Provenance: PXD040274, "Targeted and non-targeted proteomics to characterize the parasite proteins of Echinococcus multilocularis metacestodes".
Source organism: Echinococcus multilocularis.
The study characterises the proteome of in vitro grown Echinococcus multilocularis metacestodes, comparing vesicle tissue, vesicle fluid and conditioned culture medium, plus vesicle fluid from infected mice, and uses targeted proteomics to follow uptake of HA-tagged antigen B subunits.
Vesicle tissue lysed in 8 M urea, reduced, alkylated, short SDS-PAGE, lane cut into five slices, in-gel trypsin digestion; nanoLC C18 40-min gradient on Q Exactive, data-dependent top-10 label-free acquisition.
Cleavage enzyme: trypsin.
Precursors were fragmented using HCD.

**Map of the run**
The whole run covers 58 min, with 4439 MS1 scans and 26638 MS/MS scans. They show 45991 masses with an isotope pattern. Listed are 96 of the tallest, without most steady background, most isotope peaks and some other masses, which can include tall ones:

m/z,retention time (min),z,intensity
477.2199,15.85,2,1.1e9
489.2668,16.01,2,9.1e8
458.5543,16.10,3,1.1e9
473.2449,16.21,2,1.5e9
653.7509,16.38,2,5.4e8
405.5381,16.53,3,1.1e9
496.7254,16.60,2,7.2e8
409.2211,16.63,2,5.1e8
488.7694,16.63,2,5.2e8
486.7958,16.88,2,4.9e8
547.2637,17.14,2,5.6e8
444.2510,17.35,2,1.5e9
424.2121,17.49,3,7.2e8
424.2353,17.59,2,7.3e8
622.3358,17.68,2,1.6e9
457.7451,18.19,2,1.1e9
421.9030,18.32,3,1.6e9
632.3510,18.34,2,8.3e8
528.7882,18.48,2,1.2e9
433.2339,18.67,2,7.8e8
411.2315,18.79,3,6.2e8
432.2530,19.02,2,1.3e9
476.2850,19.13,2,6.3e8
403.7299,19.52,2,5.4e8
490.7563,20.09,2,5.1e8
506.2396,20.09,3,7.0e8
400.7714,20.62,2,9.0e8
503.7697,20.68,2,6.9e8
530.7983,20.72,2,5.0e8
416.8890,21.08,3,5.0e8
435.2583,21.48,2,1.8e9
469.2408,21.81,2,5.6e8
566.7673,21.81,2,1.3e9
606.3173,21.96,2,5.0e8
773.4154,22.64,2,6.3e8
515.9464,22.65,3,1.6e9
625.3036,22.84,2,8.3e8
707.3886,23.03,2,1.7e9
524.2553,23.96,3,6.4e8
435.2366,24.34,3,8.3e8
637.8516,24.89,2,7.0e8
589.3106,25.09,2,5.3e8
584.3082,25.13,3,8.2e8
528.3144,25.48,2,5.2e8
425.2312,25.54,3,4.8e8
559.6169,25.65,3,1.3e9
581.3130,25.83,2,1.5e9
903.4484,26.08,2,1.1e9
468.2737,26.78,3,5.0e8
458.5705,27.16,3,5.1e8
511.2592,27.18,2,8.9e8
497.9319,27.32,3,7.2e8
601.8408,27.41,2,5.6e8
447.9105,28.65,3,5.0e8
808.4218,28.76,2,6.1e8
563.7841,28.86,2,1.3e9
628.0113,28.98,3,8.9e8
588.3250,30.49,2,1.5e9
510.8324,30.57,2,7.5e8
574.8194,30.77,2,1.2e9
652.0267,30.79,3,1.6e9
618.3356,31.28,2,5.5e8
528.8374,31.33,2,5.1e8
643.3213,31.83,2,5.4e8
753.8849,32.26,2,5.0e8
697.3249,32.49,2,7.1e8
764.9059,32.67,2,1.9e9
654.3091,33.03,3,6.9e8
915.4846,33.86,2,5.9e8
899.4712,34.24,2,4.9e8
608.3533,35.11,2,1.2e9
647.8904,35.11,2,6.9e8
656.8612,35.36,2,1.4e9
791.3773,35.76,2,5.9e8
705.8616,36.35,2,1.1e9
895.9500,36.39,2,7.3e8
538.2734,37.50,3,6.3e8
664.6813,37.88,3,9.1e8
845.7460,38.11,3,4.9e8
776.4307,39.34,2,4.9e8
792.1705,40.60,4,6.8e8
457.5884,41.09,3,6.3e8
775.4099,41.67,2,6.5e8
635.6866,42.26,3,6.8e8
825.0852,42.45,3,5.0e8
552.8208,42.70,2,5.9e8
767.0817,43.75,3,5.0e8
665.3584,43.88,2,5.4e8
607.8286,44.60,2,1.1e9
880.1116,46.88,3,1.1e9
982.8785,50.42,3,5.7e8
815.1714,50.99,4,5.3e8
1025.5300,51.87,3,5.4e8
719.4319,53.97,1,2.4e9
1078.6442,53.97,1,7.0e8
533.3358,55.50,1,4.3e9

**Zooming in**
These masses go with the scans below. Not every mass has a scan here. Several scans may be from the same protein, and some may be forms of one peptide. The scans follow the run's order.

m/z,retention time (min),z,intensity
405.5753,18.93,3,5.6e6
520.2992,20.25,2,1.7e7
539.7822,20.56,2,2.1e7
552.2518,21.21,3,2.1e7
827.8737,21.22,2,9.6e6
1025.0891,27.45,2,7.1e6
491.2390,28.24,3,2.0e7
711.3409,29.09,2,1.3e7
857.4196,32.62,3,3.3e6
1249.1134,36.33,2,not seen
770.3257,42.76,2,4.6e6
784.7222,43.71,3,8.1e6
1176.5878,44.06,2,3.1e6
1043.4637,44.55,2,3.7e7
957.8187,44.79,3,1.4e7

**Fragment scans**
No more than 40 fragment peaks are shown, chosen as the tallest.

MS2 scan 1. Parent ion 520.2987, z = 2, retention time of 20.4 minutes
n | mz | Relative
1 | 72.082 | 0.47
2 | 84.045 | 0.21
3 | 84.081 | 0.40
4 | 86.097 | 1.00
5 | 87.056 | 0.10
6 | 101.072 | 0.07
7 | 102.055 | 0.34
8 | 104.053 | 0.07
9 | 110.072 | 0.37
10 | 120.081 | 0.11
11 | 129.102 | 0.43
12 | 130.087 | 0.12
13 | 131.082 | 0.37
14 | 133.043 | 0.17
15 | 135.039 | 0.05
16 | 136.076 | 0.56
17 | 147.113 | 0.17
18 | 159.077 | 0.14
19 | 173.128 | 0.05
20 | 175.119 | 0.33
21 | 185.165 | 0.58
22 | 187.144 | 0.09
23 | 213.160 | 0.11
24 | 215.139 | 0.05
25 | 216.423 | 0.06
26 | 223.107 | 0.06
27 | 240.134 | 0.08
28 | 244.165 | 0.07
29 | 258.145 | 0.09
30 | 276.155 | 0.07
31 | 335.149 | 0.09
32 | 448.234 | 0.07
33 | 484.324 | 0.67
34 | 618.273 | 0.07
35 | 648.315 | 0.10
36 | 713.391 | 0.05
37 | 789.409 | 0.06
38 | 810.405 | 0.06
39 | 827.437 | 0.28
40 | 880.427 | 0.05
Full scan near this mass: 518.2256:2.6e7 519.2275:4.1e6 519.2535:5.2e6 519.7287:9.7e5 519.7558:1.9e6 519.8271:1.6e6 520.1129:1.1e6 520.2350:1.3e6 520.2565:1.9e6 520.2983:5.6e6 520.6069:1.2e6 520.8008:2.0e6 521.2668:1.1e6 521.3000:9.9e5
Proposed peptide: VINNDPIVR, probability 0.99
Assigned peaks: 72.08 = imm(V) | 86.10 = imm(L/I) | 87.06 = imm(N) | 175.12 = y(1) | 185.17 = a(2) | 213.16 = b(2) | 484.32 = y(4) | 713.39 = y(6) | 810.41 = y(7)-NH3 | 827.44 = y(7)

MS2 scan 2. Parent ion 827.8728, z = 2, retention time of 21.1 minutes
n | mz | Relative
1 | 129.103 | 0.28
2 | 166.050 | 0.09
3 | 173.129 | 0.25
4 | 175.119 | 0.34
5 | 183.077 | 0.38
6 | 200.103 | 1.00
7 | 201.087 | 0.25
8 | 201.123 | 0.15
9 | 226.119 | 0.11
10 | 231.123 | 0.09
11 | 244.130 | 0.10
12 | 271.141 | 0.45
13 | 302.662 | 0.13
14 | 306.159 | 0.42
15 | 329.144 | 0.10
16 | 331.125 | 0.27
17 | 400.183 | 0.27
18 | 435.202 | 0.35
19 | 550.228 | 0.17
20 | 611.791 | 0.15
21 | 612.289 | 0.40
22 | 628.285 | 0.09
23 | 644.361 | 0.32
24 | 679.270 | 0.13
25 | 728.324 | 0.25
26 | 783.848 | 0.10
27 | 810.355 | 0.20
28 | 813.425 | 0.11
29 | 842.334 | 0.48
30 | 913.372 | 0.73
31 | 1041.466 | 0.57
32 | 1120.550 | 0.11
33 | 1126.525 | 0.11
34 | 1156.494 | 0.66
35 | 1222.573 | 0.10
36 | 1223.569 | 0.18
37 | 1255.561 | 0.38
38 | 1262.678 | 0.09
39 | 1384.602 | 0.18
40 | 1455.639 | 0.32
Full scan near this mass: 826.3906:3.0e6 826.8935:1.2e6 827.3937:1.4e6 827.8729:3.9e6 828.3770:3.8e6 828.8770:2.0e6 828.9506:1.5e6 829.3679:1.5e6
Proposed peptide: AQAEVDKAYEDEMR, probability 0.99
Assigned peaks: 175.12 = y(1) | 183.08 = b(2)-NH3 | 200.10 = b(2) | 201.09 = int AE | 244.13 = int DK | 271.14 = b(3) | 306.16 = y(2) | 329.14 = int QAE | 400.18 = b(4) | 435.20 = y(3) | 550.23 = y(4) | 628.29 = y(10)++ | 679.27 = y(5) | 728.32 = y(12)++ | 783.85 = y(13)-NH3++ | 842.33 = y(6) | 913.37 = y(7) | 1041.47 = y(8) | 1156.49 = y(9) | 1255.56 = y(10) | 1384.60 = y(11) | 1455.64 = y(12)

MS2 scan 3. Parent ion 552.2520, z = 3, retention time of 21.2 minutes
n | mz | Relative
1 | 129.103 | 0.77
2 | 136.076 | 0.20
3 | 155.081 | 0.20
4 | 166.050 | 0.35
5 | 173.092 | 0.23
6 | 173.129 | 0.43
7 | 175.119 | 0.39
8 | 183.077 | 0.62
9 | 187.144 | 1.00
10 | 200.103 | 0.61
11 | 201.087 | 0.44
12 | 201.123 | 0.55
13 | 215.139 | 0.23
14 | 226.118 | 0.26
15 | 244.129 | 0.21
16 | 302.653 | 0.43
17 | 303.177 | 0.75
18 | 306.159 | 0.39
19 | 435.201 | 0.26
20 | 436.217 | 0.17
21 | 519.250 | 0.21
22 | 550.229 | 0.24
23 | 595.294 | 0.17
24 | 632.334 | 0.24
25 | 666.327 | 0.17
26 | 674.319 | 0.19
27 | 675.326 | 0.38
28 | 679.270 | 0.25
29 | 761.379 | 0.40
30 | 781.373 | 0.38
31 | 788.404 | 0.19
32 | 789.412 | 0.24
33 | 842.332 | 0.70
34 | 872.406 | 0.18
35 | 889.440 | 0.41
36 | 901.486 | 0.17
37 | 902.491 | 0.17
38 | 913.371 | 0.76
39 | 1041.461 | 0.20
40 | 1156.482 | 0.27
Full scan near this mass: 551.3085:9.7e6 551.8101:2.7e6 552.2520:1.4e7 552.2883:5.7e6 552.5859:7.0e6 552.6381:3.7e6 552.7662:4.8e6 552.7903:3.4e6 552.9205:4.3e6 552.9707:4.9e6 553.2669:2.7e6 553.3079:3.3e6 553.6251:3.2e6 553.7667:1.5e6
Same neutral mass as scan 2, at another charge and at about the same time. Shared peaks include scan 2's y(2), y(3), y(4), y(5), y(6), y(7), y(8) and y(9).
Proposed peptide: AQAEVDKAYEDEMR, probability 0.99
Assigned peaks: 136.08 = imm(Y) | 175.12 = y(1) | 183.08 = b(2)-NH3 | 200.10 = b(2) | 306.16 = y(2) | 435.20 = y(3) | 550.23 = y(4) | 679.27 = y(5) | 842.33 = y(6) | 913.37 = y(7) | 1041.46 = y(8) | 1156.48 = y(9)

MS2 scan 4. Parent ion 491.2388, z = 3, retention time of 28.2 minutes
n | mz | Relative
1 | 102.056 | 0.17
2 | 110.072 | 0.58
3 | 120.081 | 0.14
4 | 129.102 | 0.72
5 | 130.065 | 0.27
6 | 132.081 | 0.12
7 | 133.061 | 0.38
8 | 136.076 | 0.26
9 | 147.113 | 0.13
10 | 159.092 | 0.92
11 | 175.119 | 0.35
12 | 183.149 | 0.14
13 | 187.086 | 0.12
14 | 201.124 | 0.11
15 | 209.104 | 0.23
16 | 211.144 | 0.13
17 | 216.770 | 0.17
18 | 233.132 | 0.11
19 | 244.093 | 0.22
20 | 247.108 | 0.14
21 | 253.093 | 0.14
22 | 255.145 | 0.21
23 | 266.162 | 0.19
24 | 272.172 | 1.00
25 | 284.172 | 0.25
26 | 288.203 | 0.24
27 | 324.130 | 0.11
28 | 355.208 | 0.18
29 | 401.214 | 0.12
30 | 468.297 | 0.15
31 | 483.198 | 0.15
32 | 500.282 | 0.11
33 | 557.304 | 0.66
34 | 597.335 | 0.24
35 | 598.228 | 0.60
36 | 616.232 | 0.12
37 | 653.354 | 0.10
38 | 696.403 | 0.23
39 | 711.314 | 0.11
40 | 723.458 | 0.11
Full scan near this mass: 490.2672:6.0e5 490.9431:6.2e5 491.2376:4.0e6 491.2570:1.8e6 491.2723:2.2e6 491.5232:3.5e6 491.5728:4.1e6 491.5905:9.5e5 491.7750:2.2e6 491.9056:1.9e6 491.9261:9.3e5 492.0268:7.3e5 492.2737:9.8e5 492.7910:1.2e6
Proposed peptide: EYAHDIWGVEPR, probability 0.99
Assigned peaks: 102.06 = a(1) | 110.07 = imm(H) | 136.08 = imm(Y) | 159.09 = imm(W) | 175.12 = y(1) | 209.10 = int AH | 253.09 = int HD | 255.15 = y(2)-NH3 | 272.17 = y(2) | 324.13 = int AHD | 401.21 = y(3) | 483.20 = b(4)-H2O | 500.28 = y(4) | 557.30 = y(5) | 598.23 = b(5)-H2O | 616.23 = b(5) | 711.31 = b(6)-H2O

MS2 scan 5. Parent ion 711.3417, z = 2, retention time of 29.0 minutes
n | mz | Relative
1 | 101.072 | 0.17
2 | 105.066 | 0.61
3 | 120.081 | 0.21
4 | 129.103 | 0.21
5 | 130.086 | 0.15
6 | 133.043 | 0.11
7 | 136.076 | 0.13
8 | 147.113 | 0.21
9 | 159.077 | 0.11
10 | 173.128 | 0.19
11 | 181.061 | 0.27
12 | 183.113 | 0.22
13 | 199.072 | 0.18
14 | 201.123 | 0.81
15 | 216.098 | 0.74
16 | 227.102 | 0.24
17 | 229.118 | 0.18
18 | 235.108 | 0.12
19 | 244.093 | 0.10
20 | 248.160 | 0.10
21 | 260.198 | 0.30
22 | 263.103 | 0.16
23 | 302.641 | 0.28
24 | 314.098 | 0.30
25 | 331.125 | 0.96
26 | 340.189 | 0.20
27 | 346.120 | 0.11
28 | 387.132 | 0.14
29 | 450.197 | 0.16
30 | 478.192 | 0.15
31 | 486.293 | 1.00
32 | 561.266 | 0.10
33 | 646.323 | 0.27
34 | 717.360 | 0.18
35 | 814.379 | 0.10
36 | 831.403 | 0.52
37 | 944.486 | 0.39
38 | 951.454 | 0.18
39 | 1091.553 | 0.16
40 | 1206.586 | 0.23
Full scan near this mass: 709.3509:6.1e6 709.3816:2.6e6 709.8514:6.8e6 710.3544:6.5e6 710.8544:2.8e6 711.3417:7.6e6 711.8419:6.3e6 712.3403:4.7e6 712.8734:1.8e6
Proposed peptide: SQDFINAC(cam)PELK, probability 0.99
Assigned peaks: 101.07 = imm(Q) | 120.08 = imm(F) | 129.10 = y(1)-H2O | 130.09 = y(1)-NH3 | 133.04 = imm(C(cam)) | 147.11 = y(1) | 199.07 = b(2)-NH3 | 216.10 = b(2) | 227.10 = int PE | 235.11 = int DF-CO | 244.09 = int QD | 260.20 = y(2) | 263.10 = int DF | 314.10 = b(3)-NH3 | 331.13 = b(3) | 340.19 = int PEL | 346.12 = int NAC(cam) | 387.13 = int C(cam)PE | 450.20 = a(4) | 478.19 = b(4) | 486.29 = y(4) | 646.32 = y(5) | 717.36 = y(6) | 814.38 = y(7)-NH3 | 831.40 = y(7) | 944.49 = y(8) | 1091.55 = y(9) | 1206.59 = y(10)

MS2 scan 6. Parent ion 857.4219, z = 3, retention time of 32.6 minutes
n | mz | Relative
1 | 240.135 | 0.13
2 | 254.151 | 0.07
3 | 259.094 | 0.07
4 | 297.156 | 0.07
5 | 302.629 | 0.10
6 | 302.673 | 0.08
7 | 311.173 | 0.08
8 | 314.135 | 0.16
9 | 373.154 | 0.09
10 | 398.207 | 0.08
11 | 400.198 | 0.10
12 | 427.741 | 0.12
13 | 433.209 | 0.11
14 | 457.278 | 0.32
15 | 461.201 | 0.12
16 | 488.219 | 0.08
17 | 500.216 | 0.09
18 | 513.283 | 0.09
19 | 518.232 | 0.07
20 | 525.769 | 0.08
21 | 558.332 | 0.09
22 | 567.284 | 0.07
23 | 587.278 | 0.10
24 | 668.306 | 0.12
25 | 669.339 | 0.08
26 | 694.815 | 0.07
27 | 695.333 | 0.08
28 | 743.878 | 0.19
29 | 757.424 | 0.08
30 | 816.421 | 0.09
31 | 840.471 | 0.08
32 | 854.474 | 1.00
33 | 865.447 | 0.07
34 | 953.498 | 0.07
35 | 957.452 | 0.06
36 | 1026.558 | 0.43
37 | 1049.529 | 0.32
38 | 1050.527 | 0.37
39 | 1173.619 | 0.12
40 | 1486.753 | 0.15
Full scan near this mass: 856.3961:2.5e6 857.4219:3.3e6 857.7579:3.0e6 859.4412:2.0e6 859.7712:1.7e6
Proposed peptide: EEKMPAPFENVEDTVPAQTPAAAK, probability 0.90
Assigned peaks: 240.14 = int PAA | 259.09 = b(2) | 297.16 = int PAQ | 311.17 = int PAAA | 398.21 = int PAQT | 427.74 = y(9)++ | 457.28 = y(5) | 488.22 = int PFEN | 500.22 = b(4)-H2O | 518.23 = b(4) | 558.33 = y(6) | 668.31 = b(6)-H2O | 757.42 = y(8) | 854.47 = y(9)
Looks chimeric with: HKTEADFQTAEEMPSGLQDAFSK, charge 3, m/z 856.40; its peaks: 567.28 = y(5) | 865.45 = y(8) | 957.45 = b(8) | 1049.53 = y(10)

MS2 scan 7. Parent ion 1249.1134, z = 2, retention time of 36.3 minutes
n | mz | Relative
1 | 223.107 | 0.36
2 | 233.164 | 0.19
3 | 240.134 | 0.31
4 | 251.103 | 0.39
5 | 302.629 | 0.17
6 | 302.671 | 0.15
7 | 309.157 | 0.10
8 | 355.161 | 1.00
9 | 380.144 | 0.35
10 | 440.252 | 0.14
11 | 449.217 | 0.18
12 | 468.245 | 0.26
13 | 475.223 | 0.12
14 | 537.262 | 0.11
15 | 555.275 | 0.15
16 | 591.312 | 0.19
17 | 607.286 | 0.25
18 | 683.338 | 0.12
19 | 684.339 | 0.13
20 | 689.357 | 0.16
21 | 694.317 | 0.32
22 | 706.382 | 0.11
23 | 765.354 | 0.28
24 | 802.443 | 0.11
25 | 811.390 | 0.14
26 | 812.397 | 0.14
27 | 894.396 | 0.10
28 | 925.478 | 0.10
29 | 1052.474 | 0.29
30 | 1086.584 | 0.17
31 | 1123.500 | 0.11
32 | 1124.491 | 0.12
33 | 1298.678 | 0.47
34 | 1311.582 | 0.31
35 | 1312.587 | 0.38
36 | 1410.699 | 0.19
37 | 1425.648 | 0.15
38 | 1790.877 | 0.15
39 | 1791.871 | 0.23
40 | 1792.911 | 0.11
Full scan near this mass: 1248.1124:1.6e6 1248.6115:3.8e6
Proposed peptide: IFPAADLSQQISTAGTEASGTGNMK isolated at M+2, probability 0.90
Assigned peaks: 233.16 = a(2) | 240.13 = int PAA | 355.16 = int PAAD | 449.22 = y(4) | 468.25 = int PAADL | 555.28 = int PAADLS | 607.29 = y(6) | 694.32 = y(7) | 765.35 = y(8) | 894.40 = y(9) | 925.48 = b(9)-H2O | 1052.47 = y(11) | 1123.50 = y(12) | 1311.58 = y(14) | 1312.59 = y(14) M+1

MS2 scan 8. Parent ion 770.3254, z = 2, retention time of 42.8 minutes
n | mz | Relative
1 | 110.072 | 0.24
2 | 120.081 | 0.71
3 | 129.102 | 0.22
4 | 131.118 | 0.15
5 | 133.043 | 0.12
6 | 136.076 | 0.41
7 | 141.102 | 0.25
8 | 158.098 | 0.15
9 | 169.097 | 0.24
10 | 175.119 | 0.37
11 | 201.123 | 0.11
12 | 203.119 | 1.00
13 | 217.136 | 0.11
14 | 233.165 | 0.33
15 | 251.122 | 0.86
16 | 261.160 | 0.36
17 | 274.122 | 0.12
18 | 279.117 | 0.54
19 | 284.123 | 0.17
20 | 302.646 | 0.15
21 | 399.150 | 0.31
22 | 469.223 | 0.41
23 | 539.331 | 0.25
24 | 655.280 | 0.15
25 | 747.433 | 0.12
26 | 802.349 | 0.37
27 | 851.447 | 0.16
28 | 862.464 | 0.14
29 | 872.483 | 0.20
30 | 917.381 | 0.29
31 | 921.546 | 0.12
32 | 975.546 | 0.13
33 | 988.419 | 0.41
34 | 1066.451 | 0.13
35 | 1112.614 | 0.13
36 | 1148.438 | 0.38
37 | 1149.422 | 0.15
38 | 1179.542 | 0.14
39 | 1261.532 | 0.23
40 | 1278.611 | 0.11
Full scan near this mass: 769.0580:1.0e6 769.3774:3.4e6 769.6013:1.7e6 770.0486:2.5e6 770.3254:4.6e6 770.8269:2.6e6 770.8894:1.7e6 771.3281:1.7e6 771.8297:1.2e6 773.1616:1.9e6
Proposed peptide: FMLC(cam)ADFADYMR, probability 0.99
Assigned peaks: 120.08 = imm(F) | 133.04 = imm(C(cam)) | 136.08 = imm(Y) | 175.12 = y(1) | 251.12 = a(2) | 274.12 = int LC(cam) | 279.12 = b(2) | 469.22 = y(3) | 655.28 = y(5) | 802.35 = y(6) | 917.38 = y(7) | 988.42 = y(8) | 1148.44 = y(9) | 1261.53 = y(10)

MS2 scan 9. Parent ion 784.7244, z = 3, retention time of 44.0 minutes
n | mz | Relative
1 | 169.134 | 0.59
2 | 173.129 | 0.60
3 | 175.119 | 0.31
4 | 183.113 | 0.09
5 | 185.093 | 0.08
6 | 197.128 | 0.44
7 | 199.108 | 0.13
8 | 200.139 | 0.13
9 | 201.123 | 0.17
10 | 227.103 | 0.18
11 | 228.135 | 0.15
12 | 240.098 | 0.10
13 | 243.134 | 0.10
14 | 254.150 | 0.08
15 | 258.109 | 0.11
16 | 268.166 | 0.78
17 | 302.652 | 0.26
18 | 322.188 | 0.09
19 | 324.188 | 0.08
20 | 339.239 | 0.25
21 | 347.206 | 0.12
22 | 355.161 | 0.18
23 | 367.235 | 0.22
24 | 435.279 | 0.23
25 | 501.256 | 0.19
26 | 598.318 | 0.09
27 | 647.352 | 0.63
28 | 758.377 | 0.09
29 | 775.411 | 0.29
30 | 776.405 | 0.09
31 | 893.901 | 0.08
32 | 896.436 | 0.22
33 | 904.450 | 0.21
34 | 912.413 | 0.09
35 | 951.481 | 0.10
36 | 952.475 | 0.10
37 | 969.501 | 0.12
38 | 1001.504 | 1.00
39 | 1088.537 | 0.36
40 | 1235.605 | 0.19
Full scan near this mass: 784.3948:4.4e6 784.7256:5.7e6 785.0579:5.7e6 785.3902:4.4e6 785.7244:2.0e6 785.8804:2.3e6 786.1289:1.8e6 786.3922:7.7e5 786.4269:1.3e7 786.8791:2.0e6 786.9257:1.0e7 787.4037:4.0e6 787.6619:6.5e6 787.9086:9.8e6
Proposed peptide: QVLEQLNSGFFSPEQPDLFR isolated at M+1, probability 0.50; QVLEQLN(deam)SGFFSPEQPDLFR, probability 0.50
The extra dalton could be deamidation or an isotope peak.
Assigned peaks under the best match: 175.12 = y(1) | 185.09 = int SP | 199.11 = int PE-CO | 200.14 = a(2) | 227.10 = int PE | 228.14 = b(2) | 240.10 = int EQ-H2O | 243.13 = int LE | 258.11 = int EQ | 322.19 = y(2) | 324.19 = b(3)-NH3 | 355.16 = int PEQ | 501.26 = y(8)++ | 598.32 = b(5) | 647.35 = y(5) | 758.38 = y(6)-NH3 | 775.41 = y(6) | 904.45 = y(7) | 951.48 = b(9)-H2O | 952.48 = b(9)-NH3 | 969.50 = b(9) | 1001.50 = y(8) | 1088.54 = y(9) | 1235.61 = y(10)

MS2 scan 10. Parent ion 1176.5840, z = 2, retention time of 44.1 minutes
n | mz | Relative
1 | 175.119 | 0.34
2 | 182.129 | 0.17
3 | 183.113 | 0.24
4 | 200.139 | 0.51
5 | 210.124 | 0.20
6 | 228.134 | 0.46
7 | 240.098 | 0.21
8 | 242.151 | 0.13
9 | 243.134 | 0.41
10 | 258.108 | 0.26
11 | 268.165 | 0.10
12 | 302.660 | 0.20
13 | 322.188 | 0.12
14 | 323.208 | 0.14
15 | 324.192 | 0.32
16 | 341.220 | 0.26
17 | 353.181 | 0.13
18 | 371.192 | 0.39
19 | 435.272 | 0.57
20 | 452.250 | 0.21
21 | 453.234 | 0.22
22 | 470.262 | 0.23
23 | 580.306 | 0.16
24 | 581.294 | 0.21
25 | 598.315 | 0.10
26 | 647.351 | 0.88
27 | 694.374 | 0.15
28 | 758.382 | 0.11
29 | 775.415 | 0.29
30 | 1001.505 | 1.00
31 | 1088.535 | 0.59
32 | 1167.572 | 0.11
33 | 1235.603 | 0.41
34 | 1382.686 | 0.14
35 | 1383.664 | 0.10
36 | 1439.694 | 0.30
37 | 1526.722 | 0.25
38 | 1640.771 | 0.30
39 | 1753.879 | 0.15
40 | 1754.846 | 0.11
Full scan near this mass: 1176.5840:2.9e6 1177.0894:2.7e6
Proposed peptide: QVLEQLNSGFFSPEQPDLFR isolated at M+1, probability 0.95
Assigned peaks: 175.12 = y(1) | 200.14 = a(2) | 210.12 = b(2)-H2O | 228.13 = b(2) | 240.10 = int EQ-H2O | 242.15 = int QL | 243.13 = int LE | 258.11 = int EQ | 322.19 = y(2) | 323.21 = b(3)-H2O | 324.19 = b(3)-NH3 | 341.22 = b(3) | 353.18 = int LEQ-H2O | 371.19 = int LEQ | 435.27 = y(3) | 452.25 = b(4)-H2O | 453.23 = b(4)-NH3 | 470.26 = b(4) | 580.31 = b(5)-H2O | 581.29 = b(5)-NH3 | 598.32 = b(5) | 647.35 = y(5) | 694.37 = b(6)-NH3 | 758.38 = y(6)-NH3 | 775.42 = y(6) | 1001.51 = y(8) | 1088.54 = y(9) | 1167.57 = prec-NH3++ | 1235.60 = y(10) | 1382.69 = y(11) | 1439.69 = y(12) | 1526.72 = y(13) | 1640.77 = y(14)

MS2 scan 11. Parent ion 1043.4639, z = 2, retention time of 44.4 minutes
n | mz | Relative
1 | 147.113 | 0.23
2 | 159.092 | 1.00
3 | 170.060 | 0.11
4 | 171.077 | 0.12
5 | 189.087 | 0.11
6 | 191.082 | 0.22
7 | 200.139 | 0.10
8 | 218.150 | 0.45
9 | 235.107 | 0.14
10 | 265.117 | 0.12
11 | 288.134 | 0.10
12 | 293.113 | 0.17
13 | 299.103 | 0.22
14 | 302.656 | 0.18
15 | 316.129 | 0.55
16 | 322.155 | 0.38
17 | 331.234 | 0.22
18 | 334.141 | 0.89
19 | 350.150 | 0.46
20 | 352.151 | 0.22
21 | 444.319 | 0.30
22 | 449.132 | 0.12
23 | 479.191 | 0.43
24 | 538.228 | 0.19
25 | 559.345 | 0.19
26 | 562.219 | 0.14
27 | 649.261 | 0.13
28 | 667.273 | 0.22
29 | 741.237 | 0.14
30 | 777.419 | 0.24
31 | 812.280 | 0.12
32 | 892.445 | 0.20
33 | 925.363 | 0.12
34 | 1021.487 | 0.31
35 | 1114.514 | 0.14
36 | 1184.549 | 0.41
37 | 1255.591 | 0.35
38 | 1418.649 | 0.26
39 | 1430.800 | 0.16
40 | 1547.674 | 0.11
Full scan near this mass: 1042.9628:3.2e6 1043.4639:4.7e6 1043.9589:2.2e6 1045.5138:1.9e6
Proposed peptide: unassigned
Several fragments fit a peptide of similar m/z: STYWEYAYEDSMDLIAK, charge 2, m/z 1042.96; its peaks: 147.11 = y(1) | 189.09 = b(2) | 218.15 = y(2) | 331.23 = y(3) | 352.15 = b(3) | 444.32 = y(4) | 538.23 = b(4) | 559.35 = y(5) | 667.27 = b(5) | 777.42 = y(7) | 892.45 = y(8) | 1021.49 = y(9) | 1184.55 = y(10) | 1255.59 = y(11) | 1418.65 = y(12)

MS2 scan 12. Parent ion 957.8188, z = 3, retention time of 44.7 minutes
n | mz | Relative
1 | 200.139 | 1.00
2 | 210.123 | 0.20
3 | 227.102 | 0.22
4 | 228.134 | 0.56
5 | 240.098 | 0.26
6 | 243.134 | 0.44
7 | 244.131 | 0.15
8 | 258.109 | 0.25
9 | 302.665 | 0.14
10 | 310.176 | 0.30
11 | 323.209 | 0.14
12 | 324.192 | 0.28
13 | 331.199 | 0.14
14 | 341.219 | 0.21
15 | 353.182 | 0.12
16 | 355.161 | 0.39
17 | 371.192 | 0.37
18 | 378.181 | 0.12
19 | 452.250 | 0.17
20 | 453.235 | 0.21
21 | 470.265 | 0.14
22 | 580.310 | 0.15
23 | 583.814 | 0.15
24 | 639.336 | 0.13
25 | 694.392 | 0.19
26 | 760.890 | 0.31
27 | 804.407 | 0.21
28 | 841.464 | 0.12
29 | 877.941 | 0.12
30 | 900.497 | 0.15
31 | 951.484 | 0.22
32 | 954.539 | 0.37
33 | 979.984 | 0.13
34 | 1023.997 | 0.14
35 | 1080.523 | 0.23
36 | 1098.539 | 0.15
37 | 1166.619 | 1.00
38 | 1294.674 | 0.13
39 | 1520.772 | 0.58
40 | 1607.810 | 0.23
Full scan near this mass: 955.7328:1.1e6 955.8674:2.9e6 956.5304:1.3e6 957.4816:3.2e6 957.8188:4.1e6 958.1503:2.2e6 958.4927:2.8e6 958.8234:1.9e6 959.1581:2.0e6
Proposed peptide: QVLEQLNSGFFSPEQPDLFRDIYK isolated at M+1, probability 0.99
Assigned peaks: 200.14 = a(2) | 210.12 = b(2)-H2O | 227.10 = int PE | 228.13 = b(2) | 240.10 = int EQ-H2O | 243.13 = int LE | 258.11 = int EQ | 310.18 = y(2) | 323.21 = b(3)-H2O | 324.19 = b(3)-NH3 | 341.22 = b(3) | 353.18 = int LEQ-H2O | 355.16 = int PEQ | 371.19 = int LEQ | 452.25 = b(4)-H2O | 453.24 = b(4)-NH3 | 470.27 = b(4) | 580.31 = b(5)-H2O | 583.81 = y(9)++ | 639.34 = y(10)-NH3++ | 694.39 = y(5) | 760.89 = y(12)++ | 804.41 = y(13)++ | 841.46 = y(6) | 877.94 = y(14)++ | 951.48 = y(15)++ | 954.54 = y(7) | 979.98 = y(16)++ | 1080.52 = y(18)++ | 1166.62 = y(9) | 1294.67 = y(10) | 1520.77 = y(12) | 1607.81 = y(13)

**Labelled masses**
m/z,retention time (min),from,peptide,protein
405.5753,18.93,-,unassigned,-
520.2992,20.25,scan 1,VINNDPIVR,"Alpha-1,4 glucan phosphorylase (A0A068Y3L6)"
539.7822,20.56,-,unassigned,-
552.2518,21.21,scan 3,AQAEVDKAYEDEMR,"Alpha-1,4 glucan phosphorylase (A0A068Y3L6)"
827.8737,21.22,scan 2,AQAEVDKAYEDEMR,"Alpha-1,4 glucan phosphorylase (A0A068Y3L6)"
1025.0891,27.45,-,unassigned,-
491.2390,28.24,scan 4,EYAHDIWGVEPR,"Alpha-1,4 glucan phosphorylase (A0A068Y3L6)"
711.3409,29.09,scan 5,SQDFINAC(cam)PELK,"Alpha-1,4 glucan phosphorylase (A0A068Y3L6)"
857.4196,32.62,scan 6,EEKMPAPFENVEDTVPAQTPAAAK,"Alpha-1,4 glucan phosphorylase (A0A068Y3L6)"
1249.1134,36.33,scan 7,IFPAADLSQQISTAGTEASGTGNMK isolated at M+2,"Alpha-1,4 glucan phosphorylase (A0A068Y3L6)"
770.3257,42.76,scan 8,FMLC(cam)ADFADYMR,"Alpha-1,4 glucan phosphorylase (A0A068Y3L6)"
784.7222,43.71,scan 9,QVLEQLNSGFFSPEQPDLFR isolated at M+1 (uncertain),"Alpha-1,4 glucan phosphorylase (A0A068Y3L6)"
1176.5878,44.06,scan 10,QVLEQLNSGFFSPEQPDLFR isolated at M+1,"Alpha-1,4 glucan phosphorylase (A0A068Y3L6)"
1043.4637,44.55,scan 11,unassigned,-
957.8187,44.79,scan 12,QVLEQLNSGFFSPEQPDLFRDIYK isolated at M+1,"Alpha-1,4 glucan phosphorylase (A0A068Y3L6)"

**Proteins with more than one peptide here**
- Scans 1, 2, 3, 4, 5, 6, 7, 8, 9, 10 and 12: 9 peptides of Alpha-1,4 glucan phosphorylase (EmuJ_000501600, A0A068Y3L6). These scans cover residues 627-635, 654-678, 726-761, 769-794 and 817-852 of its 852 residues.